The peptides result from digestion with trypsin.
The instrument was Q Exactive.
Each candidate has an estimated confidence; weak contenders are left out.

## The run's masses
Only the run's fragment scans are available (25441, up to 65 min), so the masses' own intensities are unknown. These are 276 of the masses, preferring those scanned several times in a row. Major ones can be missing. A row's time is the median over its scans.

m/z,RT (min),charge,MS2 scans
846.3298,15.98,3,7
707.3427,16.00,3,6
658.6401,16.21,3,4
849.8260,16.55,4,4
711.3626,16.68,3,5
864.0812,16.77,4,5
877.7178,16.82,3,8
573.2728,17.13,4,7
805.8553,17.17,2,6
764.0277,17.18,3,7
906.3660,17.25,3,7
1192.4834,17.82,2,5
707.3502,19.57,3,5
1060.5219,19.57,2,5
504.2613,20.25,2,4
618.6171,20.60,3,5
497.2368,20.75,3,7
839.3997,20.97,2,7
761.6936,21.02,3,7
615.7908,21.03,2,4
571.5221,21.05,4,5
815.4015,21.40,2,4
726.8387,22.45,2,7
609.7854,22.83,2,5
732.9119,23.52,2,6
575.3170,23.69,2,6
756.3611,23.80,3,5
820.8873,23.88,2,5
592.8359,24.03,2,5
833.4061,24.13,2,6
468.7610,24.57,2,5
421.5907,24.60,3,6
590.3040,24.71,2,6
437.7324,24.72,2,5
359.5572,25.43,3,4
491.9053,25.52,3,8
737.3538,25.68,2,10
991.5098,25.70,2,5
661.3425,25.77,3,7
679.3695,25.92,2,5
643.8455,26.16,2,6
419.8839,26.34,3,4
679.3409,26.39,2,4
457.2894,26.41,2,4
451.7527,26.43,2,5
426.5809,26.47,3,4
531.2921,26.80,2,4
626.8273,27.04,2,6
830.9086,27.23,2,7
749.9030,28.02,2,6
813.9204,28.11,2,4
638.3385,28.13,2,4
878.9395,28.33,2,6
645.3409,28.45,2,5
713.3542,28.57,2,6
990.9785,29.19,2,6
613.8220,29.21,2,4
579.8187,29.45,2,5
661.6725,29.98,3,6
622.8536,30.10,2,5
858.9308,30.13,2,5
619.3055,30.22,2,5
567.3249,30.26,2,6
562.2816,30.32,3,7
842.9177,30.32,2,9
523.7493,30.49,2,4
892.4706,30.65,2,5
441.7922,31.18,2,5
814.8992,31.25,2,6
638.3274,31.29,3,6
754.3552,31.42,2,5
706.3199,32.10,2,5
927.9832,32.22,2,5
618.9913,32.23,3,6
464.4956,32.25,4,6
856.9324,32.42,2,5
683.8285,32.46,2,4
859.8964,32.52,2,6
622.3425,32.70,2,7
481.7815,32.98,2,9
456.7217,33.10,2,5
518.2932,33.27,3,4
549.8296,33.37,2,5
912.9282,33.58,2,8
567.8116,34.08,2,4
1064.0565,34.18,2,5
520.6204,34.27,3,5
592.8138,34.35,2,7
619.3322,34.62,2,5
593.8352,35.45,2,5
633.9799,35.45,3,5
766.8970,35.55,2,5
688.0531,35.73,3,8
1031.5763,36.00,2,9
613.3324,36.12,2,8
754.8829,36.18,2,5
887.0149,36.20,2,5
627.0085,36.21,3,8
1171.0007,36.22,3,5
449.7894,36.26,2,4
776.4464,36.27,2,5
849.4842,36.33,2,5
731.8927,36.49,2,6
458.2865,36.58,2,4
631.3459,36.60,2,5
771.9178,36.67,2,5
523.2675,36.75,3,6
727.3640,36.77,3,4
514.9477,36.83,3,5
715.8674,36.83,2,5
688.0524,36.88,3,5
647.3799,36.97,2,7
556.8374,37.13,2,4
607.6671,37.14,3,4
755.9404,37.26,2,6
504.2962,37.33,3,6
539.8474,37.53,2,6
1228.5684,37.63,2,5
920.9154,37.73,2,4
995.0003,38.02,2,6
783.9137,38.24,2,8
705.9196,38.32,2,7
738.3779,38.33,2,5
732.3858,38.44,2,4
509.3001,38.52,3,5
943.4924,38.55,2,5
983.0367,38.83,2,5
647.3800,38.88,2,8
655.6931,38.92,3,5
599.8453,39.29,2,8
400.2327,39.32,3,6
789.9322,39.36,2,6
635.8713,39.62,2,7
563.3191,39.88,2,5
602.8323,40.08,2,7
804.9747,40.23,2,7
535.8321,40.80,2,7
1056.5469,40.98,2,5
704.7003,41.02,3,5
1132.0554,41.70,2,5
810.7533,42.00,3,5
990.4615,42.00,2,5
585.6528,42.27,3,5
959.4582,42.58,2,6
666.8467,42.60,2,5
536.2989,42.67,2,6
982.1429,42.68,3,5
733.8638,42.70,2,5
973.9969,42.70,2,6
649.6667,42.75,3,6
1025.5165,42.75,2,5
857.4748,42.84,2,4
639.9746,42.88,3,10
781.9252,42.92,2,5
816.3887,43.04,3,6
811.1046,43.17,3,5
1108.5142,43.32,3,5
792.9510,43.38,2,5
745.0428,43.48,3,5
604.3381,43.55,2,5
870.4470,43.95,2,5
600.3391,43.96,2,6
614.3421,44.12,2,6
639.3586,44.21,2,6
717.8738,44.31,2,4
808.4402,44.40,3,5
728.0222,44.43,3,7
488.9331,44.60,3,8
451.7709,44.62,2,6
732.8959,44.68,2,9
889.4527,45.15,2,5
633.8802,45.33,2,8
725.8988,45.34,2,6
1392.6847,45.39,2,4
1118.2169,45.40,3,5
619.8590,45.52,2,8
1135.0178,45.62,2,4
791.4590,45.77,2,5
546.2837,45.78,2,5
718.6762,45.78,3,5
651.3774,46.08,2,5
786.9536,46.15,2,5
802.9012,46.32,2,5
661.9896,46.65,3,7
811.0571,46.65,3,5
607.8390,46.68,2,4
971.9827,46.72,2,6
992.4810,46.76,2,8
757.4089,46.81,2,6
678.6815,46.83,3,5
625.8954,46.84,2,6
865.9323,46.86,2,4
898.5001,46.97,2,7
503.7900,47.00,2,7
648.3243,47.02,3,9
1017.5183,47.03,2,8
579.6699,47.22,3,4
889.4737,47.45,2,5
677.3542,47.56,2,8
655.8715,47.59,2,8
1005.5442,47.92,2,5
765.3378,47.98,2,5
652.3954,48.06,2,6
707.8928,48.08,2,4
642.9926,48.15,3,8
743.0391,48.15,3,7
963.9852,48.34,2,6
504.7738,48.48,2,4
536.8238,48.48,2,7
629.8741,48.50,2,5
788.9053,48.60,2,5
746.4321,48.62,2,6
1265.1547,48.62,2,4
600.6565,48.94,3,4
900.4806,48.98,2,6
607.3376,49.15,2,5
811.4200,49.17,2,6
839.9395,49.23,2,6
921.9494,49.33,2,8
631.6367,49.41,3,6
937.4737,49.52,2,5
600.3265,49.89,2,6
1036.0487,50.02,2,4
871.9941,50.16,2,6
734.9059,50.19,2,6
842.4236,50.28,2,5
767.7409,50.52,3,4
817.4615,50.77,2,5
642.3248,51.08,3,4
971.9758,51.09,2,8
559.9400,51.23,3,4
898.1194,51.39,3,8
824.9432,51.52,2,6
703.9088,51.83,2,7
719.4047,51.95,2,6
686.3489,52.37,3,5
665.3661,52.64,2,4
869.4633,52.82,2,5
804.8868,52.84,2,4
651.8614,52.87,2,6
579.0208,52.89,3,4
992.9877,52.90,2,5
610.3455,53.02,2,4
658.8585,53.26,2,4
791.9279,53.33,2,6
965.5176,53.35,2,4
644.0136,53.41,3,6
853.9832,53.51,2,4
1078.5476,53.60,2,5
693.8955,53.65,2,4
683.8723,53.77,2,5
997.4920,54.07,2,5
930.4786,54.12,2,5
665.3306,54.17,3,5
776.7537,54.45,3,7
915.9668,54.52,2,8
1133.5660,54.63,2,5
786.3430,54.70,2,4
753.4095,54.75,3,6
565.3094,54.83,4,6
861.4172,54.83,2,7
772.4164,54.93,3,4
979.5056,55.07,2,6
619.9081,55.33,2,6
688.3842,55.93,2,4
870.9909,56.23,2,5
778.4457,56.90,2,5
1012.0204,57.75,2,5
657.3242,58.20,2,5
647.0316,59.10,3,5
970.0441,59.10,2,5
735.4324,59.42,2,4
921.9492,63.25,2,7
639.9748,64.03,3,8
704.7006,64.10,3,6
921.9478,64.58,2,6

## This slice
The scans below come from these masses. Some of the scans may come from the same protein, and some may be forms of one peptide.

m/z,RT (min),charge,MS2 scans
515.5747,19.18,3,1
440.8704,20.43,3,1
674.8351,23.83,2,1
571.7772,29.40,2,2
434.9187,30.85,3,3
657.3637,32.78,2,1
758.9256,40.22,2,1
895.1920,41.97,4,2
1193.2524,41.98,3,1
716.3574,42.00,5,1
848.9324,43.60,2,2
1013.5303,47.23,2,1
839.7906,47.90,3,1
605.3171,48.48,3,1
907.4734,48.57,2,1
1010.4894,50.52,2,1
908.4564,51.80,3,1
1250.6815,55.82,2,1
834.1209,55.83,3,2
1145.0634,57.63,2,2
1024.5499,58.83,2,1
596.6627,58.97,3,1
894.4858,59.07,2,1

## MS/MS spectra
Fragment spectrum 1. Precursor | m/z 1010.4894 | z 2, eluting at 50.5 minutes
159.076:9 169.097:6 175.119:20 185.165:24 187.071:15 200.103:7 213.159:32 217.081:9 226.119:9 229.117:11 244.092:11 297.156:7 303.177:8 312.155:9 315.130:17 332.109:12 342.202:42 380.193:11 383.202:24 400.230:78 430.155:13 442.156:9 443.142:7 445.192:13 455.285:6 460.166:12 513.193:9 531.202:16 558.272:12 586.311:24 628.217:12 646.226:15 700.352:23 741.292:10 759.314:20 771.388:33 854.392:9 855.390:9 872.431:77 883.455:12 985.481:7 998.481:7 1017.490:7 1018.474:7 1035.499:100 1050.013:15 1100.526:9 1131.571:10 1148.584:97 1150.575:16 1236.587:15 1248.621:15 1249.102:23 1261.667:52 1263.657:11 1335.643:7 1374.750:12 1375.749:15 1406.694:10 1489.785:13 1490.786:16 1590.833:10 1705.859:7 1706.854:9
Call: DAQDTDLLLYTANWPGAR
Confidence: confident
Fragment ions:
159.076 9 a2
169.097 6 none
175.119 20 y1
185.165 24 none
187.071 15 b2
200.103 7 AQ internal
213.159 32 none
217.081 9 DT internal
226.119 9 PGA internal
229.117 11 DL internal
244.092 11 QD internal
297.156 7 none
303.177 8 y3
312.155 9 none
315.130 17 b3
332.109 12 DTD internal
342.202 42 DLL internal
380.193 11 none
383.202 24 y4-17
400.230 78 y4
430.155 13 b4
442.156 9 none
443.142 7 none
445.192 13 DTDL internal
455.285 6 DLLL internal
460.166 12 QDTD internal
513.193 9 b5-18
531.202 16 b5
558.272 12 none
586.311 24 y5
628.217 12 b6-18
646.226 15 b6
700.352 23 y6
741.292 10 none
759.314 20 b7
771.388 33 y7
854.392 9 b8-18
855.390 9 b8-18 M+1
872.431 77 y8
883.455 12 none
985.481 7 b9
998.481 7 none
1017.490 7 y9-18
1018.474 7 y9-17
1035.499 100 y9
1050.013 15 none
1100.526 9 none
1131.571 10 none
1148.584 97 y10
1150.575 16 none
1236.587 15 none
1248.621 15 none
1249.102 23 none
1261.667 52 y11
1263.657 11 none
1335.643 7 none
1374.750 12 y12
1375.749 15 y12 M+1
1406.694 10 none
1489.785 13 y13
1490.786 16 y13 M+1
1590.833 10 y14
1705.859 7 y15
1706.854 9 y15 M+1

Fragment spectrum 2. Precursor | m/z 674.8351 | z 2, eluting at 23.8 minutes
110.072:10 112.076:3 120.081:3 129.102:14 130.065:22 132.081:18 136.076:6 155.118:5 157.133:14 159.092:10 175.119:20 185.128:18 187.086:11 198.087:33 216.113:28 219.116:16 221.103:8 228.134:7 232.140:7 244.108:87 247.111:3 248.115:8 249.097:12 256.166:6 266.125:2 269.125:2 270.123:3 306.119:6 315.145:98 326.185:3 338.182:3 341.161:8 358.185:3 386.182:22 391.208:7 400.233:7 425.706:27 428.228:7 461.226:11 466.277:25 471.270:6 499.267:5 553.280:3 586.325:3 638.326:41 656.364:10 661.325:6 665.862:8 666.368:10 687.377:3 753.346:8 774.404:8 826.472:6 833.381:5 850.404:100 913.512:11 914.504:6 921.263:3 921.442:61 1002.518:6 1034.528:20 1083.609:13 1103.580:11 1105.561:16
Call: GWAIAPDGDKYR
Confidence: confident
Fragment ions:
110.072 10 none
112.076 3 none
120.081 3 none
129.102 14 none
130.065 22 none
132.081 18 none
136.076 6 Imm-Y
155.118 5 none
157.133 14 AI-28 internal
159.092 10 Imm-W
175.119 20 y1
185.128 18 AI internal
187.086 11 none
198.087 33 none
216.113 28 a2
219.116 16 none
221.103 8 none
228.134 7 none
232.140 7 none
244.108 87 b2
247.111 3 none
248.115 8 none
249.097 12 none
256.166 6 AIA internal
266.125 2 none
269.125 2 none
270.123 3 none
306.119 6 none
315.145 98 b3
326.185 3 none
338.182 3 y2
341.161 8 none
358.185 3 none
386.182 22 none
391.208 7 none
400.233 7 a4
425.706 27 y7^2
428.228 7 b4
461.226 11 y8^2
466.277 25 y3
471.270 6 a5
499.267 5 b5
553.280 3 y10^2
586.325 3 none
638.326 41 y5
656.364 10 none
661.325 6 none
665.862 8 none
666.368 10 none
687.377 3 none
753.346 8 y6
774.404 8 none
826.472 6 none
833.381 5 y7-17
850.404 100 y7
913.512 11 none
914.504 6 none
921.263 3 none
921.442 61 y8
1002.518 6 none
1034.528 20 y9
1083.609 13 none
1103.580 11 none
1105.561 16 y10

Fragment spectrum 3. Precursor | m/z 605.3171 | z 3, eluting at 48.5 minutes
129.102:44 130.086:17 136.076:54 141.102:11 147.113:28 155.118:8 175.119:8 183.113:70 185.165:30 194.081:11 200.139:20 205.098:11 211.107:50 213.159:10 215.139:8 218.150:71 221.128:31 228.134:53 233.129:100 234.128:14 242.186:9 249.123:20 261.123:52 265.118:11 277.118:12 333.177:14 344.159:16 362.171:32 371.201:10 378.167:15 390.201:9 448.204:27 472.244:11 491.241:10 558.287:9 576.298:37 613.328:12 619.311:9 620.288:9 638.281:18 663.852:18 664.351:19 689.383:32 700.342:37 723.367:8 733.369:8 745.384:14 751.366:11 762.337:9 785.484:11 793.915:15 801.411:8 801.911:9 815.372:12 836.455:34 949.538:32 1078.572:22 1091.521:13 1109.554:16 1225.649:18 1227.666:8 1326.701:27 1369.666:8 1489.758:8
Call: LNPYTFELFLKDDAK
Confidence: confident
Fragment ions:
129.102 44 y1-18
130.086 17 y1-17
136.076 54 Imm-Y
141.102 11 none
147.113 28 y1
155.118 8 none
175.119 8 none
183.113 70 none
185.165 30 none
194.081 11 none
200.139 20 a2
205.098 11 none
211.107 50 b2-17
213.159 10 none
215.139 8 none
218.150 71 y2
221.128 31 TF-28 internal
228.134 53 b2
233.129 100 PY-28 internal
234.128 14 none
242.186 9 LK internal
249.123 20 TF internal
261.123 52 PY internal
265.118 11 YT internal
277.118 12 FE internal
333.177 14 y3
344.159 16 PYT-18 internal
362.171 32 PYT internal
371.201 10 none
378.167 15 TFE internal
390.201 9 FEL internal
448.204 27 y4
472.244 11 LKDD internal
491.241 10 none
558.287 9 y5-18
576.298 37 y5
613.328 12 y10^2
619.311 9 none
620.288 9 none
638.281 18 PYTFE internal
663.852 18 y11^2
664.351 19 y11^2 M+1
689.383 32 y6
700.342 37 none
723.367 8 none
733.369 8 none
745.384 14 y12^2
751.366 11 PYTFEL internal
762.337 9 none
785.484 11 none
793.915 15 y13^2
801.411 8 none
801.911 9 none
815.372 12 none
836.455 34 y7
949.538 32 y8
1078.572 22 y9
1091.521 13 none
1109.554 16 none
1225.649 18 y10
1227.666 8 none
1326.701 27 y11
1369.666 8 none
1489.758 8 y12

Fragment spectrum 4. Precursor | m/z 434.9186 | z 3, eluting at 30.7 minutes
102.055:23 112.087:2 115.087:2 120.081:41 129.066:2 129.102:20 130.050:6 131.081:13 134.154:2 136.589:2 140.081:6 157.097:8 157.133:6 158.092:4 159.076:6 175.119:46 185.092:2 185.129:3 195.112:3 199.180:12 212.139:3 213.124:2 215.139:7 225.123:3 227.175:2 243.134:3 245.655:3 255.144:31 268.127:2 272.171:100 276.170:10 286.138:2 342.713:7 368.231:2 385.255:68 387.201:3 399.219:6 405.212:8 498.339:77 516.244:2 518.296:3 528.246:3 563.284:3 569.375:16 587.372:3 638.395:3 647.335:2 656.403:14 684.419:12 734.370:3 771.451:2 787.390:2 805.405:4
Call: FKELESALLPR
Confidence: confident
Fragment ions:
102.055 23 Imm-E
112.087 2 Imm-R-17
115.087 2 none
120.081 41 Imm-F
129.066 2 none
129.102 20 none
130.050 6 none
131.081 13 SA-28 internal
134.154 2 none
136.589 2 y2^2
140.081 6 none
157.097 8 none
157.133 6 AL-28 internal
158.092 4 y1-17
159.076 6 SA internal
175.119 46 y1
185.092 2 none
185.129 3 AL internal
195.112 3 none
199.180 12 LL-28 internal
212.139 3 none
213.124 2 none
215.139 7 EL-28 internal
225.123 3 EL-18 internal
227.175 2 LL internal
243.134 3 EL internal
245.655 3 none
255.144 31 y2-17
268.127 2 none
272.171 100 y2
276.170 10 b2
286.138 2 none
342.713 7 none
368.231 2 y3-17
385.255 68 y3
387.201 3 b3-18
399.219 6 none
405.212 8 b3
498.339 77 y4
516.244 2 none
518.296 3 b4
528.246 3 none
563.284 3 none
569.375 16 y5
587.372 3 none
638.395 3 y6-18
647.335 2 b5
656.403 14 y6
684.419 12 none
734.370 3 b6
771.451 2 none
787.390 2 b7-18
805.405 4 b7

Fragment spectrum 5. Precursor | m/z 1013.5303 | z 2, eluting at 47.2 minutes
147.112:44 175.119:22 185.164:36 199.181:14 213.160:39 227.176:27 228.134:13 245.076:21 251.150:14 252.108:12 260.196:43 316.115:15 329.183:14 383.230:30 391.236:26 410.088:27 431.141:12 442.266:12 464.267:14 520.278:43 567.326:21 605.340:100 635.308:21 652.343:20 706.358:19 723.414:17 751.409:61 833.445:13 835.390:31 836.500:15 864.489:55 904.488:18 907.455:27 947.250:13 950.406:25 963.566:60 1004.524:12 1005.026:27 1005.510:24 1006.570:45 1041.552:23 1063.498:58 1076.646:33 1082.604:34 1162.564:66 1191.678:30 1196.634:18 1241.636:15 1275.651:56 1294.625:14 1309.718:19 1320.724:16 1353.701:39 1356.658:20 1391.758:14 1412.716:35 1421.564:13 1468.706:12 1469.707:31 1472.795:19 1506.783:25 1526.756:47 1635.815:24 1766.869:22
Call: VLSTVNHLVLDEADEMLK
Confidence: confident
Fragment ions:
147.112 44 y1
175.119 22 none
185.164 36 a2
199.181 14 none
213.160 39 b2
227.176 27 none
228.134 13 none
245.076 21 DE internal
251.150 14 HL internal
252.108 12 NH internal
260.196 43 y2
316.115 15 DEA internal
329.183 14 none
383.230 30 b4-18
391.236 26 y3
410.088 27 none
431.141 12 DEAD internal
442.266 12 none
464.267 14 none
520.278 43 y4
567.326 21 none
605.340 100 none
635.308 21 y5
652.343 20 b12-17^2
706.358 19 none
723.414 17 a7
751.409 61 b7
833.445 13 none
835.390 31 y7
836.500 15 a8
864.489 55 b8
904.488 18 none
907.455 27 y16^2
947.250 13 none
950.406 25 y8
963.566 60 b9
1004.524 12 precursor-18^2
1005.026 27 precursor-17^2
1005.510 24 none
1006.570 45 none
1041.552 23 none
1063.498 58 y9
1076.646 33 b10
1082.604 34 none
1162.564 66 y10
1191.678 30 b11
1196.634 18 none
1241.636 15 none
1275.651 56 y11
1294.625 14 none
1309.718 19 none
1320.724 16 b12
1353.701 39 none
1356.658 20 none
1391.758 14 b13
1412.716 35 y12
1421.564 13 none
1468.706 12 none
1469.707 31 none
1472.795 19 none
1506.783 25 b14
1526.756 47 y13
1635.815 24 b15
1766.869 22 b16

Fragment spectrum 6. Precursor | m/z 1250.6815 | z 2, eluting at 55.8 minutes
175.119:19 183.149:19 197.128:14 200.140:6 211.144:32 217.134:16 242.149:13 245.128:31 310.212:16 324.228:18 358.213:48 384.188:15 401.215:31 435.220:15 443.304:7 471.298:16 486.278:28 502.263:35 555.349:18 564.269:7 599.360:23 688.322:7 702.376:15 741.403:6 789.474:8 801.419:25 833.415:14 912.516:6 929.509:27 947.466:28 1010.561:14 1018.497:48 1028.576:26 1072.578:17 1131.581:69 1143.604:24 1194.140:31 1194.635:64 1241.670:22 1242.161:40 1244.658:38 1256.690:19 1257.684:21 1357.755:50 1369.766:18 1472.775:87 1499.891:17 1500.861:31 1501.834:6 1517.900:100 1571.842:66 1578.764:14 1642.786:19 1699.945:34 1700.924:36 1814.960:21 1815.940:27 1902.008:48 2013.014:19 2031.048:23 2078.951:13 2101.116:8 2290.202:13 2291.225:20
Call: IPFLQSDKVDLILANMTVTPER
Confidence: confident
Fragment ions:
175.119 19 y1
183.149 19 a2
197.128 14 none
200.140 6 none
211.144 32 b2
217.134 16 PF-28 internal
242.149 13 LQ internal
245.128 31 PF internal
310.212 16 none
324.228 18 none
358.213 48 b3
384.188 15 y3-17
401.215 31 y3
435.220 15 none
443.304 7 a4
471.298 16 b4
486.278 28 none
502.263 35 y4
555.349 18 none
564.269 7 none
599.360 23 b5
688.322 7 none
702.376 15 y6
741.403 6 none
789.474 8 none
801.419 25 b7
833.415 14 y7
912.516 6 none
929.509 27 b8
947.466 28 y8
1010.561 14 b9-18
1018.497 48 y9
1028.576 26 b9
1072.578 17 none
1131.581 69 y10
1143.604 24 b10
1194.140 31 y21^2
1194.635 64 y21^2 M+1
1241.670 22 precursor-18^2
1242.161 40 precursor-17^2
1244.658 38 y11
1256.690 19 b11
1257.684 21 b11 M+1
1357.755 50 y12
1369.766 18 b12
1472.775 87 y13
1499.891 17 none
1500.861 31 none
1501.834 6 none
1517.900 100 none
1571.842 66 y14
1578.764 14 none
1642.786 19 none
1699.945 34 y15
1700.924 36 none
1814.960 21 y16
1815.940 27 none
1902.008 48 y17
2013.014 19 y18-17
2031.048 23 none
2078.951 13 none
2101.116 8 none
2290.202 13 y20
2291.225 20 none

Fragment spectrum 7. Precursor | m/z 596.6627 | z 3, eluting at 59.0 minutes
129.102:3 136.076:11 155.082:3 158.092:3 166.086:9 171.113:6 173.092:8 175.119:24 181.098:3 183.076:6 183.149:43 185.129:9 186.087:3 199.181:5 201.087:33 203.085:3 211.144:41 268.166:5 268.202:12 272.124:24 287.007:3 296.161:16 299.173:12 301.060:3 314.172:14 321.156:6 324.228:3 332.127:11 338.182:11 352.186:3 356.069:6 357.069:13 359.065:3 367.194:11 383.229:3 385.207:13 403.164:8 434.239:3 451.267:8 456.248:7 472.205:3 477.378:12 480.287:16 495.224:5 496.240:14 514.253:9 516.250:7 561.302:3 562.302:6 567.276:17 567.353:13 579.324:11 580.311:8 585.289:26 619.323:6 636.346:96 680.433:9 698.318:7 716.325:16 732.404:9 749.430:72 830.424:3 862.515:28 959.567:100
Call: EALAEAMIPLIGQLYR
Confidence: confident
Fragment ions:
129.102 3 none
136.076 11 Imm-Y
155.082 3 none
158.092 3 y1-17
166.086 9 none
171.113 6 IG internal
173.092 8 a2
175.119 24 y1
181.098 3 none
183.076 6 b2-18
183.149 43 IP-28 internal
185.129 9 AL internal
186.087 3 GQ internal
199.181 5 none
201.087 33 b2
203.085 3 AM internal
211.144 41 IP internal
268.166 5 none
268.202 12 none
272.124 24 AEA internal
287.007 3 none
296.161 16 b3-18
299.173 12 IGQ internal
301.060 3 none
314.172 14 b3
321.156 6 y2-17
324.228 3 IPL internal
332.127 11 EAM internal
338.182 11 y2
352.186 3 none
356.069 6 none
357.069 13 none
359.065 3 none
367.194 11 b4-18
383.229 3 none
385.207 13 b4
403.164 8 AEAM internal
434.239 3 y3-17
451.267 8 y3
456.248 7 none
472.205 3 none
477.378 12 none
480.287 16 y8^2
495.224 5 none
496.240 14 b5-18
514.253 9 b5
516.250 7 none
561.302 3 none
562.302 6 y4-17
567.276 17 b6-18
567.353 13 none
579.324 11 y4
580.311 8 none
585.289 26 b6
619.323 6 y5-17
636.346 96 y5
680.433 9 none
698.318 7 b7-18
716.325 16 b7
732.404 9 y6-17
749.430 72 y6
830.424 3 none
862.515 28 y7
959.567 100 y8

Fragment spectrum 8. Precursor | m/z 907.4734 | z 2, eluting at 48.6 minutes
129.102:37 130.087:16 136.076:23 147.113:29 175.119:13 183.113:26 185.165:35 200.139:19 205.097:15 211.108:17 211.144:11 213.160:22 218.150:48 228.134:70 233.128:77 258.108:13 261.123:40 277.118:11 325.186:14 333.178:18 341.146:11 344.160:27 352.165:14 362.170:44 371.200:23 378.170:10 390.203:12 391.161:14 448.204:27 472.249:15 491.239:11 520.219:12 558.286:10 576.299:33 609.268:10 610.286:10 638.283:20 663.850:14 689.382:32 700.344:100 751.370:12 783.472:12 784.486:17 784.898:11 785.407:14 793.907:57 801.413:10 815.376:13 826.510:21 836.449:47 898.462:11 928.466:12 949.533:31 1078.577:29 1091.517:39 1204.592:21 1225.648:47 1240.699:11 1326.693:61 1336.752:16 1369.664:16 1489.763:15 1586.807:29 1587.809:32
The same neutral mass as scan 3, at another charge and at about the same time. Shared peaks include scan 3's y7, y8, y9, y10, y11, y11^2, y12 and y13^2.
Call: LNPYTFELFLKDDAK
Confidence: confident
Fragment ions:
129.102 37 y1-18
130.087 16 y1-17
136.076 23 Imm-Y
147.113 29 y1
175.119 13 none
183.113 26 none
185.165 35 none
200.139 19 a2
205.097 15 none
211.108 17 b2-17
211.144 11 none
213.160 22 none
218.150 48 y2
228.134 70 b2
233.128 77 PY-28 internal
258.108 13 none
261.123 40 PY internal
277.118 11 FE internal
325.186 14 b3
333.178 18 y3
341.146 11 none
344.160 27 PYT-18 internal
352.165 14 none
362.170 44 PYT internal
371.200 23 none
378.170 10 none
390.203 12 FEL internal
391.161 14 none
448.204 27 y4
472.249 15 none
491.239 11 none
520.219 12 none
558.286 10 y5-18
576.299 33 y5
609.268 10 none
610.286 10 none
638.283 20 PYTFE internal
663.850 14 y11^2
689.382 32 y6
700.344 100 none
751.370 12 PYTFEL internal
783.472 12 none
784.486 17 none
784.898 11 y13-18^2
785.407 14 none
793.907 57 y13^2
801.413 10 none
815.376 13 none
826.510 21 none
836.449 47 y7
898.462 11 precursor-18^2
928.466 12 none
949.533 31 y8
1078.577 29 y9
1091.517 39 none
1204.592 21 none
1225.648 47 y10
1240.699 11 none
1326.693 61 y11
1336.752 16 none
1369.664 16 none
1489.763 15 y12
1586.807 29 y13
1587.809 32 y13 M+1

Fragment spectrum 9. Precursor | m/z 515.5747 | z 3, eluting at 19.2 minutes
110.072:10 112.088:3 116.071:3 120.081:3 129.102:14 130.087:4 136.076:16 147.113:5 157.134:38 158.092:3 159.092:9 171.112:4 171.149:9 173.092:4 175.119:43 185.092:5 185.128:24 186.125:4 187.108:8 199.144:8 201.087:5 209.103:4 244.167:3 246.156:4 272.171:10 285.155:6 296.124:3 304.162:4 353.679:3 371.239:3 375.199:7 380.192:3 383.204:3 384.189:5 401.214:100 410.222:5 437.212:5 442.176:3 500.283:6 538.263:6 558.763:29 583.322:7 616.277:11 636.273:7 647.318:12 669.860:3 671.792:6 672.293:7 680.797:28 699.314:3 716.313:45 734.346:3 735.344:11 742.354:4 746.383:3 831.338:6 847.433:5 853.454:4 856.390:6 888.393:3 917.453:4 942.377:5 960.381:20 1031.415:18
Call: LAEDGWNSRDPER
Confidence: confident
Fragment ions:
110.072 10 none
112.088 3 Imm-R-17
116.071 3 none
120.081 3 none
129.102 14 none
130.087 4 none
136.076 16 none
147.113 5 none
157.134 38 a2
158.092 3 y1-17
159.092 9 Imm-W
171.112 4 none
171.149 9 none
173.092 4 AE-28 internal
175.119 43 y1
185.092 5 none
185.128 24 b2
186.125 4 none
187.108 8 none
199.144 8 none
201.087 5 AE internal
209.103 4 none
244.167 3 none
246.156 4 none
272.171 10 none
285.155 6 none
296.124 3 none
304.162 4 y2
353.679 3 none
371.239 3 none
375.199 7 none
380.192 3 y6^2
383.204 3 y3-18
384.189 5 y3-17
401.214 100 y3
410.222 5 none
437.212 5 y7^2
442.176 3 none
500.283 6 none
538.263 6 none
558.763 29 y9^2
583.322 7 none
616.277 11 y10^2
636.273 7 none
647.318 12 none
669.860 3 none
671.792 6 y11-18^2
672.293 7 b6
680.797 28 y11^2
699.314 3 none
716.313 45 y12^2
734.346 3 none
735.344 11 none
742.354 4 y6-17
746.383 3 none
831.338 6 none
847.433 5 none
853.454 4 none
856.390 6 y7-17
888.393 3 none
917.453 4 none
942.377 5 none
960.381 20 none
1031.415 18 none

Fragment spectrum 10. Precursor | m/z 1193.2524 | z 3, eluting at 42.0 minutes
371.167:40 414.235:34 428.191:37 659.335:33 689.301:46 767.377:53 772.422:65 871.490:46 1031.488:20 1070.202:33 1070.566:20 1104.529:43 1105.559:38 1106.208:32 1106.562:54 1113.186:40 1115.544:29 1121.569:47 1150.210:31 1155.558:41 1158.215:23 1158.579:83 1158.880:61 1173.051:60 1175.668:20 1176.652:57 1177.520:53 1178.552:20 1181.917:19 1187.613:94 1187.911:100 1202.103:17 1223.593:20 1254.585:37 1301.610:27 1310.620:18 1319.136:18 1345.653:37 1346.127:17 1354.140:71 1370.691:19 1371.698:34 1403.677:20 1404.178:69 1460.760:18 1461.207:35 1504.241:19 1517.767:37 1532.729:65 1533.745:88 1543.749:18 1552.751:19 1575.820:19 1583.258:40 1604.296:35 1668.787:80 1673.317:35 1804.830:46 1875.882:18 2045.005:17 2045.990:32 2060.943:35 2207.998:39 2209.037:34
Call: IKGDTGSLVAQYHFGQAGVDSLRPYVEGGFGHQS
Confidence: fairly confident
Fragment ions:
371.167 40 y3
414.235 34 b4
428.191 37 y4
659.335 33 b7
689.301 46 y7
767.377 53 y14^2
772.422 65 b8
871.490 46 b9
1031.488 20 none
1070.202 33 none
1070.566 20 b11
1104.529 43 y21^2
1105.559 38 none
1106.208 32 none
1106.562 54 none
1113.186 40 none
1115.544 29 none
1121.569 47 none
1150.210 31 none
1155.558 41 y33^3
1158.215 23 none
1158.579 83 none
1158.880 61 none
1173.051 60 y22^2
1175.668 20 none
1176.652 57 none
1177.520 53 y11
1178.552 20 none
1181.917 19 none
1187.613 94 none
1187.911 100 none
1202.103 17 none
1223.593 20 none
1254.585 37 y23^2
1301.610 27 none
1310.620 18 none
1319.136 18 none
1345.653 37 none
1346.127 17 none
1354.140 71 y25^2
1370.691 19 b13
1371.698 34 b26-18^2
1403.677 20 y26^2
1404.178 69 none
1460.760 18 none
1461.207 35 none
1504.241 19 none
1517.767 37 b14
1532.729 65 none
1533.745 88 y14
1543.749 18 none
1552.751 19 none
1575.820 19 none
1583.258 40 none
1604.296 35 b31^2
1668.787 80 y32^2
1673.317 35 none
1804.830 46 y17
1875.882 18 y18
2045.005 17 b20
2045.990 32 none
2060.943 35 y20
2207.998 39 none
2209.037 34 none

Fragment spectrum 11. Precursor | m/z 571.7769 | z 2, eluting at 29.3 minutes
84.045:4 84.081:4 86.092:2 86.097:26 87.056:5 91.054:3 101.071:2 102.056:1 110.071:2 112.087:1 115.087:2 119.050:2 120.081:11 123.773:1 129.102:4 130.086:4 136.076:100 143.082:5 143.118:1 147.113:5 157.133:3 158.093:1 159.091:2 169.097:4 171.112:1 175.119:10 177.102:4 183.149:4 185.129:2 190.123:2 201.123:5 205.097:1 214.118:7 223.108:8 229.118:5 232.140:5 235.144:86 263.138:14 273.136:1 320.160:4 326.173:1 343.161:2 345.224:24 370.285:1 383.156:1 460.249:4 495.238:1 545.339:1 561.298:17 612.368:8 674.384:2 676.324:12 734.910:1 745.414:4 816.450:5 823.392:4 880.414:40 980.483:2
Call: YVGFDTDIGR
Confidence: confident
Fragment ions:
84.045 4 none
84.081 4 none
86.092 2 none
86.097 26 Imm-L/I
87.056 5 none
91.054 3 none
101.071 2 none
102.056 1 none
110.071 2 none
112.087 1 Imm-R-17
115.087 2 none
119.050 2 none
120.081 11 Imm-F
123.773 1 none
129.102 4 none
130.086 4 none
136.076 100 Imm-Y
143.082 5 none
143.118 1 IG-28 internal
147.113 5 none
157.133 3 none
158.093 1 y1-17
159.091 2 none
169.097 4 none
171.112 1 IG internal
175.119 10 y1
177.102 4 GF-28 internal
183.149 4 none
185.129 2 none
190.123 2 none
201.123 5 DI-28 internal
205.097 1 GF internal
214.118 7 none
223.108 8 none
229.118 5 DI internal
232.140 5 y2
235.144 86 a2
263.138 14 b2
273.136 1 none
320.160 4 b3
326.173 1 none
343.161 2 none
345.224 24 y3
370.285 1 none
383.156 1 none
460.249 4 y4
495.238 1 none
545.339 1 none
561.298 17 y5
612.368 8 none
674.384 2 none
676.324 12 y6
734.910 1 none
745.414 4 none
816.450 5 none
823.392 4 y7
880.414 40 y8
980.483 2 none

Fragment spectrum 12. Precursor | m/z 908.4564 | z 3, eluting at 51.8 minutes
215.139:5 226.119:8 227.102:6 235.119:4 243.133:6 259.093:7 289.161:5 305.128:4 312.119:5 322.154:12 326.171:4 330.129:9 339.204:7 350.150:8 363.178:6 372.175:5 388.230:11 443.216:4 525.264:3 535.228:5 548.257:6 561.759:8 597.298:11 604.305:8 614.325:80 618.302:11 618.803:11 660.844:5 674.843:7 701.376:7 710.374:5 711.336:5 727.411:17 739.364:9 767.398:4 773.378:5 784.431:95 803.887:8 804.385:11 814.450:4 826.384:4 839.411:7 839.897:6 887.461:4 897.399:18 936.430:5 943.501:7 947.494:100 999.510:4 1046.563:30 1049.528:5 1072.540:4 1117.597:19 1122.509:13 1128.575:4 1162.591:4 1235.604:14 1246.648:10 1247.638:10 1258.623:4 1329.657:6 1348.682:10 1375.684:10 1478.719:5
Call: WYGQPHGAPQLLEEAVYGLPEVNR
Confidence: confident
Fragment ions:
215.139 5 LE-28 internal
226.119 8 QP internal
227.102 6 PE internal
235.119 4 PH internal
243.133 6 LE internal
259.093 7 EE internal
289.161 5 y2
305.128 4 none
312.119 5 EEA-18 internal
322.154 12 a2
326.171 4 PEV internal
330.129 9 EEA internal
339.204 7 PQL internal
350.150 8 b2
363.178 6 QPH internal
372.175 5 LEE internal
388.230 11 y3
443.216 4 LEEA internal
525.264 3 none
535.228 5 b4
548.257 6 none
561.759 8 b10^2
597.298 11 y5-17
604.305 8 none
614.325 80 y5
618.302 11 b11^2
618.803 11 b11^2 M+1
660.844 5 none
674.843 7 b12^2
701.376 7 none
710.374 5 PQLLEE internal
711.336 5 none
727.411 17 y6
739.364 9 b13^2
767.398 4 y7-17
773.378 5 none
784.431 95 y7
803.887 8 b14^2
804.385 11 b14^2 M+1
814.450 4 none
826.384 4 none
839.411 7 b15^2
839.897 6 none
887.461 4 none
897.399 18 b8
936.430 5 none
943.501 7 none
947.494 100 y8
999.510 4 none
1046.563 30 y9
1049.528 5 none
1072.540 4 none
1117.597 19 y10
1122.509 13 b10
1128.575 4 none
1162.591 4 none
1235.604 14 b11
1246.648 10 y11
1247.638 10 none
1258.623 4 none
1329.657 6 none
1348.682 10 b12
1375.684 10 y12
1478.719 5 none

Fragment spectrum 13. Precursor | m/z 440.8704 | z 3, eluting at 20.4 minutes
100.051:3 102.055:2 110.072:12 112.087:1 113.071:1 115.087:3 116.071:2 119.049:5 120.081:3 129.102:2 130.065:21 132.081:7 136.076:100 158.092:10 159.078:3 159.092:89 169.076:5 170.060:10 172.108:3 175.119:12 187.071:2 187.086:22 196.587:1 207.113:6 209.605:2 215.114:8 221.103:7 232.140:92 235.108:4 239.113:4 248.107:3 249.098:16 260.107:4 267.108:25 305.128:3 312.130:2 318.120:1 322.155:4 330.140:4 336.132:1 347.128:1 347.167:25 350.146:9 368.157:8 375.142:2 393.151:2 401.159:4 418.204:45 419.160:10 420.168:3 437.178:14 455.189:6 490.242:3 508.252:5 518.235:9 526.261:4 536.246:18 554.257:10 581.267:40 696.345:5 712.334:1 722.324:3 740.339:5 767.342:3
Call: EHTSVWYADGR
Confidence: confident
Fragment ions:
100.051 3 none
102.055 2 a1
110.072 12 Imm-H
112.087 1 Imm-R-17
113.071 1 none
115.087 3 none
116.071 2 none
119.049 5 none
120.081 3 none
129.102 2 none
130.065 21 none
132.081 7 none
136.076 100 Imm-Y
158.092 10 y1-17
159.078 3 AD-28 internal
159.092 89 Imm-W
169.076 5 none
170.060 10 none
172.108 3 none
175.119 12 y1
187.071 2 AD internal
187.086 22 none
196.587 1 none
207.113 6 YA-28 internal
209.605 2 y4^2
215.114 8 y2-17
221.103 7 none
232.140 92 y2
235.108 4 YA internal
239.113 4 a2
248.107 3 none
249.098 16 b2-18
260.107 4 none
267.108 25 b2
305.128 3 none
312.130 2 none
318.120 1 none
322.155 4 none
330.140 4 y3-17
336.132 1 none
347.128 1 none
347.167 25 y3
350.146 9 b3-18
368.157 8 b3
375.142 2 none
393.151 2 none
401.159 4 none
418.204 45 y4
419.160 10 none
420.168 3 none
437.178 14 b4-18
455.189 6 b4
490.242 3 none
508.252 5 none
518.235 9 none
526.261 4 a5
536.246 18 b5-18
554.257 10 b5
581.267 40 y5
696.345 5 none
712.334 1 none
722.324 3 b6-18
740.339 5 b6
767.342 3 y6

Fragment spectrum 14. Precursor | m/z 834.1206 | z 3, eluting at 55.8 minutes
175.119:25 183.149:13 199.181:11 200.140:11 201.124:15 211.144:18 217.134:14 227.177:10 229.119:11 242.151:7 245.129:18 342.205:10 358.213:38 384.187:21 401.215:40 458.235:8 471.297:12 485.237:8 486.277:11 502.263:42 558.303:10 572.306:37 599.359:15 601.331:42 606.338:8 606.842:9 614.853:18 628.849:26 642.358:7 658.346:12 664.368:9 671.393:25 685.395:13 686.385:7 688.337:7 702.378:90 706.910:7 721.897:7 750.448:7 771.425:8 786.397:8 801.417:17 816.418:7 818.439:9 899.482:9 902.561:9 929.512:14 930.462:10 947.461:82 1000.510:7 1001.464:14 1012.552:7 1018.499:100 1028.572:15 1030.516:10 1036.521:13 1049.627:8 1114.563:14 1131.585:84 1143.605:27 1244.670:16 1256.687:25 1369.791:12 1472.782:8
Same neutral mass as scan 6, at another charge and at about the same time. Shared peaks include that scan's y3, y4, y6, y8, y9, y10, y11 and y13.
Call: IPFLQSDKVDLILANMTVTPER
Confidence: confident
Fragment ions:
175.119 25 y1
183.149 13 a2
199.181 11 LI-28 internal
200.140 11 none
201.124 15 TV internal
211.144 18 b2
217.134 14 PF-28 internal
227.177 10 LI internal
229.119 11 DL internal
242.151 7 LQ internal
245.129 18 PF internal
342.205 10 DLI internal
358.213 38 b3
384.187 21 y3-17
401.215 40 y3
458.235 8 none
471.297 12 b4
485.237 8 y4-17
486.277 11 none
502.263 42 y4
558.303 10 none
572.306 37 b10^2
599.359 15 b5
601.331 42 y5
606.338 8 none
606.842 9 none
614.853 18 none
628.849 26 b11^2
642.358 7 none
658.346 12 none
664.368 9 none
671.393 25 none
685.395 13 b12^2
686.385 7 b6
688.337 7 none
702.378 90 y6
706.910 7 none
721.897 7 none
750.448 7 none
771.425 8 none
786.397 8 none
801.417 17 b7
816.418 7 none
818.439 9 none
899.482 9 y16-17^2
902.561 9 none
929.512 14 b8
930.462 10 none
947.461 82 y8
1000.510 7 none
1001.464 14 y9-17
1012.552 7 none
1018.499 100 y9
1028.572 15 b9
1030.516 10 none
1036.521 13 none
1049.627 8 none
1114.563 14 y10-17
1131.585 84 y10
1143.605 27 b10
1244.670 16 y11
1256.687 25 b11
1369.791 12 none
1472.782 8 y13

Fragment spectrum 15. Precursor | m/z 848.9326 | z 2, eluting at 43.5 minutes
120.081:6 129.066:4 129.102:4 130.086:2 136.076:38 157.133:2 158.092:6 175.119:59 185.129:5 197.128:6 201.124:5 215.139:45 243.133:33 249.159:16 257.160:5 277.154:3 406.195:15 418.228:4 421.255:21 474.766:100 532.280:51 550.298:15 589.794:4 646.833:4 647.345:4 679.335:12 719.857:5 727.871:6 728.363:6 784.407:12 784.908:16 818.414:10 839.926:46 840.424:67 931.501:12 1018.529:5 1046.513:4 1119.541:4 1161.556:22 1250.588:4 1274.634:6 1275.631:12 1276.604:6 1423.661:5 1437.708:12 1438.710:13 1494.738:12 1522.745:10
Call: EIYIDDLREEFVR
Confidence: confident
Fragment ions:
120.081 6 Imm-F
129.066 4 none
129.102 4 none
130.086 2 none
136.076 38 Imm-Y
157.133 2 none
158.092 6 y1-17
175.119 59 y1
185.129 5 none
197.128 6 none
201.124 5 none
215.139 45 a2
243.133 33 b2
249.159 16 IY-28 internal
257.160 5 y2-17
277.154 3 IY internal
406.195 15 b3
418.228 4 y6^2
421.255 21 y3
474.766 100 y7^2
532.280 51 y8^2
550.298 15 y4
589.794 4 y9^2
646.833 4 none
647.345 4 none
679.335 12 y5
719.857 5 none
727.871 6 y11^2
728.363 6 none
784.407 12 y12^2
784.908 16 y12^2 M+1
818.414 10 y6-17
839.926 46 precursor-18^2
840.424 67 precursor-17^2
931.501 12 y7-17
1018.529 5 b8
1046.513 4 y8-17
1119.541 4 none
1161.556 22 y9-17
1250.588 4 none
1274.634 6 y10-17
1275.631 12 none
1276.604 6 b10
1423.661 5 b11
1437.708 12 y11-17
1438.710 13 y11-17 M+1
1494.738 12 a12
1522.745 10 b12

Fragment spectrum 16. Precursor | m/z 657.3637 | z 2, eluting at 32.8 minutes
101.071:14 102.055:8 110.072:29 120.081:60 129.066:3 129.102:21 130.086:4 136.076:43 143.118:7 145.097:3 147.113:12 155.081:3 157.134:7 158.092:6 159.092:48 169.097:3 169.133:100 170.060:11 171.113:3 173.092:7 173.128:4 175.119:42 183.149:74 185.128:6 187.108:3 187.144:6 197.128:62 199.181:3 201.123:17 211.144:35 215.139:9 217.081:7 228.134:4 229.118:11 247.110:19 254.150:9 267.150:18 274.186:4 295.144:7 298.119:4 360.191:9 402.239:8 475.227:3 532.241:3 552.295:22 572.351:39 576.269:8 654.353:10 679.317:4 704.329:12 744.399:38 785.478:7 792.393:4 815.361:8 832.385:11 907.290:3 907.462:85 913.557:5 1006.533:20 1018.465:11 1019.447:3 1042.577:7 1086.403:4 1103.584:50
Call: PLPVYGDGLQVR
Confidence: confident
Fragment ions:
101.071 14 Imm-Q
102.055 8 none
110.072 29 none
120.081 60 none
129.066 3 none
129.102 21 none
130.086 4 none
136.076 43 Imm-Y
143.118 7 GL-28 internal
145.097 3 none
147.113 12 none
155.081 3 none
157.134 7 none
158.092 6 y1-17
159.092 48 none
169.097 3 none
169.133 100 PV-28 internal
170.060 11 none
171.113 3 GL internal
173.092 7 none
173.128 4 none
175.119 42 y1
183.149 74 a2
185.128 6 none
187.108 3 none
187.144 6 none
197.128 62 PV internal
199.181 3 none
201.123 17 none
211.144 35 b2
215.139 9 none
217.081 7 none
228.134 4 QV internal
229.118 11 none
247.110 19 none
254.150 9 none
267.150 18 none
274.186 4 y2
295.144 7 none
298.119 4 none
360.191 9 PVY internal
402.239 8 none
475.227 3 none
532.241 3 PVYGD internal
552.295 22 y10^2
572.351 39 y5
576.269 8 none
654.353 10 none
679.317 4 none
704.329 12 none
744.399 38 y7
785.478 7 none
792.393 4 none
815.361 8 none
832.385 11 none
907.290 3 none
907.462 85 y8
913.557 5 none
1006.533 20 y9
1018.465 11 none
1019.447 3 none
1042.577 7 none
1086.403 4 none
1103.584 50 y10

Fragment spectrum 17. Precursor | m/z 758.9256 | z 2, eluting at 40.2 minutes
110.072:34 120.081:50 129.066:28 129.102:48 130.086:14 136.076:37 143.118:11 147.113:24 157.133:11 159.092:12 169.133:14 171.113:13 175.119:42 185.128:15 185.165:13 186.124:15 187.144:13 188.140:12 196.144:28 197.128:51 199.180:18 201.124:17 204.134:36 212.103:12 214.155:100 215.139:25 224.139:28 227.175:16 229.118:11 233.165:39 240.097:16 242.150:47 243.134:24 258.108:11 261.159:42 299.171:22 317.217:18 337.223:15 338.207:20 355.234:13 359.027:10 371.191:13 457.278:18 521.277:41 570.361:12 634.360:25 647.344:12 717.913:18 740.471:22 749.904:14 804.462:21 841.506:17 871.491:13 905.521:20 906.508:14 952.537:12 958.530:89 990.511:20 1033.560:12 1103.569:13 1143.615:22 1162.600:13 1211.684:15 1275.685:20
Call: QILEQTGLLGM[Oxidation]IGK
Confidence: confident
Fragment ions:
110.072 34 none
120.081 50 none
129.066 28 none
129.102 48 y1-18
130.086 14 y1-17
136.076 37 none
143.118 11 none
147.113 24 y1
157.133 11 none
159.092 12 none
169.133 14 none
171.113 13 none
175.119 42 none
185.128 15 none
185.165 13 none
186.124 15 y2-18
187.144 13 none
188.140 12 none
196.144 28 none
197.128 51 none
199.180 18 none
201.124 17 none
204.134 36 y2
212.103 12 none
214.155 100 a2
215.139 25 none
224.139 28 b2-18
227.175 16 none
229.118 11 none
233.165 39 none
240.097 16 none
242.150 47 b2
243.134 24 none
258.108 11 none
261.159 42 none
299.171 22 none
317.217 18 y3
337.223 15 b3-18
338.207 20 b3-17
355.234 13 b3
359.027 10 none
371.191 13 LEQ internal
457.278 18 y5-64
521.277 41 y5
570.361 12 y6-64
634.360 25 y6
647.344 12 none
717.913 18 none
740.471 22 y8-64
749.904 14 none
804.462 21 y8
841.506 17 none
871.491 13 none
905.521 20 y9
906.508 14 none
952.537 12 none
958.530 89 none
990.511 20 none
1033.560 12 y10
1103.569 13 none
1143.615 22 none
1162.600 13 y11
1211.684 15 none
1275.685 20 y12

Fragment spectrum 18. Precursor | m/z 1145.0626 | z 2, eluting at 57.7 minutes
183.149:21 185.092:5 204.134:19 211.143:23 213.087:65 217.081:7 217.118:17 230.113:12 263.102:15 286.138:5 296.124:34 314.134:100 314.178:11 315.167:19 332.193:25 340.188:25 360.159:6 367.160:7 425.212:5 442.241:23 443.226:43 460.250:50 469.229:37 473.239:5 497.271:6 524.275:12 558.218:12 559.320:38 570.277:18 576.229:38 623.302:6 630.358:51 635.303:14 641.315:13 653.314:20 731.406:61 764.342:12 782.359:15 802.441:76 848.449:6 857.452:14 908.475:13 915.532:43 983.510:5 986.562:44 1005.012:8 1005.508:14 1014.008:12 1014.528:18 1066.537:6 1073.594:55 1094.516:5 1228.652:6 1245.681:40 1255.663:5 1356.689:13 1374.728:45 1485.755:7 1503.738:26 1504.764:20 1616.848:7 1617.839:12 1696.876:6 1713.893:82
Call: FDPDTPLEETASALATAVQQGK
Confidence: confident
Fragment ions:
183.149 21 PL-28 internal
185.092 5 DP-28 internal
204.134 19 y2
211.143 23 PL internal
213.087 65 DP internal
217.081 7 DT internal
217.118 17 none
230.113 12 ASA internal
263.102 15 b2
286.138 5 none
296.124 34 PDT-18 internal
314.134 100 PDT internal
314.178 11 none
315.167 19 y3-17
332.193 25 y3
340.188 25 PLE internal
360.159 6 b3
367.160 7 none
425.212 5 none
442.241 23 y4-18
443.226 43 y4-17
460.250 50 y4
469.229 37 PLEE internal
473.239 5 none
497.271 6 none
524.275 12 PDTPL internal
558.218 12 b5-18
559.320 38 y5
570.277 18 PLEET internal
576.229 38 b5
623.302 6 none
630.358 51 y6
635.303 14 none
641.315 13 PLEETA internal
653.314 20 PDTPLE internal
731.406 61 y7
764.342 12 none
782.359 15 none
802.441 76 y8
848.449 6 y17-18^2
857.452 14 y17^2
908.475 13 none
915.532 43 y9
983.510 5 none
986.562 44 y10
1005.012 8 y20-18^2
1005.508 14 y20-17^2
1014.008 12 y20^2
1014.528 18 none
1066.537 6 none
1073.594 55 y11
1094.516 5 none
1228.652 6 y13-17
1245.681 40 y13
1255.663 5 none
1356.689 13 none
1374.728 45 y14
1485.755 7 y15-18
1503.738 26 none
1504.764 20 none
1616.848 7 y16
1617.839 12 y16 M+1
1696.876 6 y17-17
1713.893 82 y17

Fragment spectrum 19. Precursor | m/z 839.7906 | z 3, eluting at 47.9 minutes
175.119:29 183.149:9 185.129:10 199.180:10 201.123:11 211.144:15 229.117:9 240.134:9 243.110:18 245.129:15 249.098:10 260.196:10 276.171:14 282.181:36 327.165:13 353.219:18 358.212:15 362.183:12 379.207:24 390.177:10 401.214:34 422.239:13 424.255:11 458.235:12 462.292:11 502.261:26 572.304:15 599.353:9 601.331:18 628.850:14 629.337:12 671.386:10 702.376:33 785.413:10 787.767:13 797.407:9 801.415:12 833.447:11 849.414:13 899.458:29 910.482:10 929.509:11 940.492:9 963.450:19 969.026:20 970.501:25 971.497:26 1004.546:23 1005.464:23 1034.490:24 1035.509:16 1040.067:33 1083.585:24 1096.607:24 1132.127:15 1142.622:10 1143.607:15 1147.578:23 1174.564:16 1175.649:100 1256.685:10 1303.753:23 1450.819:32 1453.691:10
Call: IPFLQSDKVDLILANM[Oxidation]TVTPER with an M+1 precursor
Confidence: confident
Fragment ions:
175.119 29 y1
183.149 9 a2
185.129 10 none
199.180 10 none
201.123 11 none
211.144 15 b2
229.117 9 none
240.134 9 none
243.110 18 none
245.129 15 none
249.098 10 none
260.196 10 none
276.171 14 none
282.181 36 none
327.165 13 none
353.219 18 none
358.212 15 b3
362.183 12 none
379.207 24 none
390.177 10 none
401.214 34 y3
422.239 13 none
424.255 11 none
458.235 12 none
462.292 11 none
502.261 26 y4
572.304 15 b10^2
599.353 9 b5
601.331 18 y5
628.850 14 b11^2
629.337 12 none
671.386 10 none
702.376 33 y6
785.413 10 y14-18^2
787.767 13 none
797.407 9 none
801.415 12 b7
833.447 11 precursor-18^3
849.414 13 y7
899.458 29 y8-64
910.482 10 none
929.509 11 b8
940.492 9 none
963.450 19 y8
969.026 20 none
970.501 25 y9-64
971.497 26 y9-64 M+1
1004.546 23 none
1005.464 23 none
1034.490 24 y9
1035.509 16 none
1040.067 33 none
1083.585 24 y10-64
1096.607 24 none
1132.127 15 none
1142.622 10 none
1143.607 15 b10
1147.578 23 y10
1174.564 16 none
1175.649 100 none
1256.685 10 b11
1303.753 23 none
1450.819 32 none
1453.691 10 none

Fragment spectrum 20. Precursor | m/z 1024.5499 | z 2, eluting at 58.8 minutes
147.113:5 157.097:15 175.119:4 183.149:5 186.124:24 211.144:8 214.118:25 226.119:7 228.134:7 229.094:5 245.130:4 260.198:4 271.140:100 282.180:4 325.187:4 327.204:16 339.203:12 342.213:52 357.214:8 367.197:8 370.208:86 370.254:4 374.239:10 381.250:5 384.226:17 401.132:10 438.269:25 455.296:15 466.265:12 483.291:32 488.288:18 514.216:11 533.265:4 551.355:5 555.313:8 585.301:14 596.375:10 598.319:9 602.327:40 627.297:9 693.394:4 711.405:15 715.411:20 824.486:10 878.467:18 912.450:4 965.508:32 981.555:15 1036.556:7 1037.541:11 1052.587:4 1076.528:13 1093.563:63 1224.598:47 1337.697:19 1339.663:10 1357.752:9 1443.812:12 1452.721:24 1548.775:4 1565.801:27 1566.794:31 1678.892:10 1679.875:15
Call: GVNVILDIMGASYLNNNLK
Confidence: confident
Fragment ions:
147.113 5 y1
157.097 15 b2
175.119 4 none
183.149 5 none
186.124 24 VN-28 internal
211.144 8 none
214.118 25 VN internal
226.119 7 none
228.134 7 LN internal
229.094 5 NN internal
245.130 4 IM internal
260.198 4 y2
271.140 100 b3
282.180 4 none
325.187 4 none
327.204 16 NVI internal
339.203 12 none
342.213 52 a4
357.214 8 y3-17
367.197 8 none
370.208 86 b4
370.254 4 none
374.239 10 y3
381.250 5 none
384.226 17 none
401.132 10 none
438.269 25 none
455.296 15 a5
466.265 12 b5-17
483.291 32 b5
488.288 18 y4
514.216 11 none
533.265 4 none
551.355 5 none
555.313 8 none
585.301 14 y5-17
596.375 10 b6
598.319 9 none
602.327 40 y5
627.297 9 none
693.394 4 b7-18
711.405 15 b7
715.411 20 y6
824.486 10 b8
878.467 18 y7
912.450 4 none
965.508 32 y8
981.555 15 none
1036.556 7 y9
1037.541 11 none
1052.587 4 none
1076.528 13 y10-17
1093.563 63 y10
1224.598 47 y11
1337.697 19 y12
1339.663 10 none
1357.752 9 none
1443.812 12 none
1452.721 24 y13
1548.775 4 y14-17
1565.801 27 y14
1566.794 31 y14 M+1
1678.892 10 y15
1679.875 15 none

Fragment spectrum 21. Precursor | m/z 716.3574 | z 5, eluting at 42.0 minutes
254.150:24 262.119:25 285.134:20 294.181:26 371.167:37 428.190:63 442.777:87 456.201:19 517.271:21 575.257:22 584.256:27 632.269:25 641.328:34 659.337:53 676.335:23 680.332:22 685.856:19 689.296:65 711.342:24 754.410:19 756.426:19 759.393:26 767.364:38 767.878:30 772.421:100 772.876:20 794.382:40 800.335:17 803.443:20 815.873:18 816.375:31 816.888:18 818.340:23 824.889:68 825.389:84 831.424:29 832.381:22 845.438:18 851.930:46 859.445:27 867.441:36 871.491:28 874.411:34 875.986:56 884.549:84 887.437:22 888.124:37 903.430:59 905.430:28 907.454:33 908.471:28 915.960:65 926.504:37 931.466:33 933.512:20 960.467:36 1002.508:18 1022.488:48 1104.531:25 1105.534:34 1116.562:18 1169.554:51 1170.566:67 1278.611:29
Same neutral mass as scan 10, in a different charge state and at about the same time. Recurring here: that scan's b7, b8, b9, y3, y4, y7, y14^2 and y21^2.
Call: IKGDTGSLVAQYHFGQAGVDSLRPYVEGGFGHQS
Confidence: confident
Fragment ions:
254.150 24 none
262.119 25 GGF internal
285.134 20 HF internal
294.181 26 none
371.167 37 y3
428.190 63 y4
442.777 87 none
456.201 19 none
517.271 21 none
575.257 22 y5
584.256 27 none
632.269 25 y6
641.328 34 b7-18
659.337 53 b7
676.335 23 none
680.332 22 none
685.856 19 b13^2
689.296 65 y7
711.342 24 b21^3
754.410 19 b8-18
756.426 19 none
759.393 26 b14^2
767.364 38 y14^2
767.878 30 none
772.421 100 b8
772.876 20 none
794.382 40 none
800.335 17 y8-18
803.443 20 none
815.873 18 y15-18^2
816.375 31 y15-17^2
816.888 18 none
818.340 23 y8
824.889 68 y15^2
825.389 84 y15^2 M+1
831.424 29 none
832.381 22 none
845.438 18 none
851.930 46 b16^2
859.445 27 none
867.441 36 none
871.491 28 b9
874.411 34 y16^2
875.986 56 none
884.549 84 none
887.437 22 b17^2
888.124 37 none
903.430 59 none
905.430 28 none
907.454 33 b18-17^2
908.471 28 none
915.960 65 b18^2
926.504 37 none
931.466 33 none
933.512 20 none
960.467 36 none
1002.508 18 none
1022.488 48 y20-17^2
1104.531 25 y21^2
1105.534 34 none
1116.562 18 none
1169.554 51 none
1170.566 67 none
1278.611 29 none

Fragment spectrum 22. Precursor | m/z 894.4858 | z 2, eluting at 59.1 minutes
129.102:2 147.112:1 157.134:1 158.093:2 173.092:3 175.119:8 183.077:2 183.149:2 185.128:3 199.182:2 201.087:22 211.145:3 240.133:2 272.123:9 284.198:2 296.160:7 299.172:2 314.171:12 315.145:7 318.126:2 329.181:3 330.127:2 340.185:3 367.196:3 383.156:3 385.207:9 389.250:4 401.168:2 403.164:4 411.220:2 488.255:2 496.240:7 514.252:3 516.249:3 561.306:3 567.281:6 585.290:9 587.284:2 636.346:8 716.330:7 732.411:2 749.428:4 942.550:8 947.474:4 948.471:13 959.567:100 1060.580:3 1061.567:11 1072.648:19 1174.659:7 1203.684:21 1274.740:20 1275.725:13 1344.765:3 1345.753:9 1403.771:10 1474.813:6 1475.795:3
Same neutral mass as scan 7, in a different charge state and at about the same time. Recurring here: scan 7's b4, b5, b6, b7, y1, y5, y6 and y8.
Call: EALAEAMIPLIGQLYR
Confidence: confident
Fragment ions:
129.102 2 none
147.112 1 none
157.134 1 AL-28 internal
158.093 2 y1-17
173.092 3 a2
175.119 8 y1
183.077 2 b2-18
183.149 2 IP-28 internal
185.128 3 AL internal
199.182 2 none
201.087 22 b2
211.145 3 IP internal
240.133 2 none
272.123 9 AEA internal
284.198 2 LIG internal
296.160 7 b3-18
299.172 2 IGQ internal
314.171 12 b3
315.145 7 none
318.126 2 none
329.181 3 none
330.127 2 none
340.185 3 none
367.196 3 b4-18
383.156 3 none
385.207 9 b4
389.250 4 none
401.168 2 none
403.164 4 AEAM internal
411.220 2 none
488.255 2 none
496.240 7 b5-18
514.252 3 b5
516.249 3 none
561.306 3 none
567.281 6 b6-18
585.290 9 b6
587.284 2 none
636.346 8 y5
716.330 7 b7
732.411 2 y6-17
749.428 4 y6
942.550 8 y8-17
947.474 4 none
948.471 13 none
959.567 100 y8
1060.580 3 none
1061.567 11 none
1072.648 19 y9
1174.659 7 none
1203.684 21 y10
1274.740 20 y11
1275.725 13 none
1344.765 3 none
1345.753 9 none
1403.771 10 y12
1474.813 6 y13
1475.795 3 none

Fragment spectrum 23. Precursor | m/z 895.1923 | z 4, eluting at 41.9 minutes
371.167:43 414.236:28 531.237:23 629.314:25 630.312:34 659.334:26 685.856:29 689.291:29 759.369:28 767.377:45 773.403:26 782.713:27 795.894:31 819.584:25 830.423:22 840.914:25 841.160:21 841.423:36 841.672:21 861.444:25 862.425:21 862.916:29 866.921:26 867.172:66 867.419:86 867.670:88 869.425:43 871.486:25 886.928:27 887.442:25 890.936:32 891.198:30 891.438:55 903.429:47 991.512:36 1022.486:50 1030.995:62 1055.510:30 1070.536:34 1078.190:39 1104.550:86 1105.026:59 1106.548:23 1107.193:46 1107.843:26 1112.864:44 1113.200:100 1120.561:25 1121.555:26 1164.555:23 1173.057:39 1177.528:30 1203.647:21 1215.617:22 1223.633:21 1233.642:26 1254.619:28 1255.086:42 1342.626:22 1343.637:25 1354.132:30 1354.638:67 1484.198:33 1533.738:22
The same neutral mass as scan 10, in a different charge state and at about the same time. Shared peaks include scan 10's b9, y3, y7, y11, y14, y14^2, y22^2 and y25^2.
Call: IKGDTGSLVAQYHFGQAGVDSLRPYVEGGFGHQS
Confidence: fairly confident
Fragment ions:
371.167 43 y3
414.236 28 b4
531.237 23 none
629.314 25 none
630.312 34 none
659.334 26 b7
685.856 29 b13^2
689.291 29 y7
759.369 28 none
767.377 45 y14^2
773.403 26 none
782.713 27 none
795.894 31 none
819.584 25 none
830.423 22 none
840.914 25 none
841.160 21 none
841.423 36 none
841.672 21 none
861.444 25 none
862.425 21 none
862.916 29 none
866.921 26 y33^4
867.172 66 y33^4 M+1
867.419 86 y33^4 M+2
867.670 88 y33^4 M+3
869.425 43 none
871.486 25 b9
886.928 27 none
887.442 25 b17^2
890.936 32 precursor-17^4
891.198 30 none
891.438 55 none
903.429 47 none
991.512 36 none
1022.486 50 y20-17^2
1030.995 62 y20^2
1055.510 30 y30^3
1070.536 34 none
1078.190 39 none
1104.550 86 none
1105.026 59 none
1106.548 23 none
1107.193 46 none
1107.843 26 none
1112.864 44 y32^3
1113.200 100 y32^3 M+1
1120.561 25 none
1121.555 26 none
1164.555 23 y22-17^2
1173.057 39 y22^2
1177.528 30 y11
1203.647 21 none
1215.617 22 b12-18
1223.633 21 none
1233.642 26 b12
1254.619 28 none
1255.086 42 none
1342.626 22 none
1343.637 25 none
1354.132 30 y25^2
1354.638 67 y25^2 M+1
1484.198 33 none
1533.738 22 y14

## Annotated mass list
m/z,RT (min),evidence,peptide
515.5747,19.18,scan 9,LAEDGWNSRDPER
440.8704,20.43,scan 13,EHTSVWYADGR
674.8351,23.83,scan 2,GWAIAPDGDKYR
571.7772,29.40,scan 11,YVGFDTDIGR
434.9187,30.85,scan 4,FKELESALLPR
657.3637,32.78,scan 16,PLPVYGDGLQVR
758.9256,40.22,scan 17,QILEQTGLLGM[Oxidation]IGK
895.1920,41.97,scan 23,IKGDTGSLVAQYHFGQAGVDSLRPYVEGGFGHQS
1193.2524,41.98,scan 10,IKGDTGSLVAQYHFGQAGVDSLRPYVEGGFGHQS
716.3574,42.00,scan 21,IKGDTGSLVAQYHFGQAGVDSLRPYVEGGFGHQS
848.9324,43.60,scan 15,EIYIDDLREEFVR
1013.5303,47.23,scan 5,VLSTVNHLVLDEADEMLK
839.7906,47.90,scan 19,IPFLQSDKVDLILANM[Oxidation]TVTPER with an M+1 precursor
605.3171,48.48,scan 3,LNPYTFELFLKDDAK
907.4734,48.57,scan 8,LNPYTFELFLKDDAK
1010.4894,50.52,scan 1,DAQDTDLLLYTANWPGAR
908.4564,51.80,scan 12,WYGQPHGAPQLLEEAVYGLPEVNR
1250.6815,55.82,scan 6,IPFLQSDKVDLILANMTVTPER
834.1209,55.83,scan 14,IPFLQSDKVDLILANMTVTPER
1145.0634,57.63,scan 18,FDPDTPLEETASALATAVQQGK
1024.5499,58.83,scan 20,GVNVILDIMGASYLNNNLK
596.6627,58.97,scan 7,EALAEAMIPLIGQLYR
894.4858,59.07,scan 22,EALAEAMIPLIGQLYR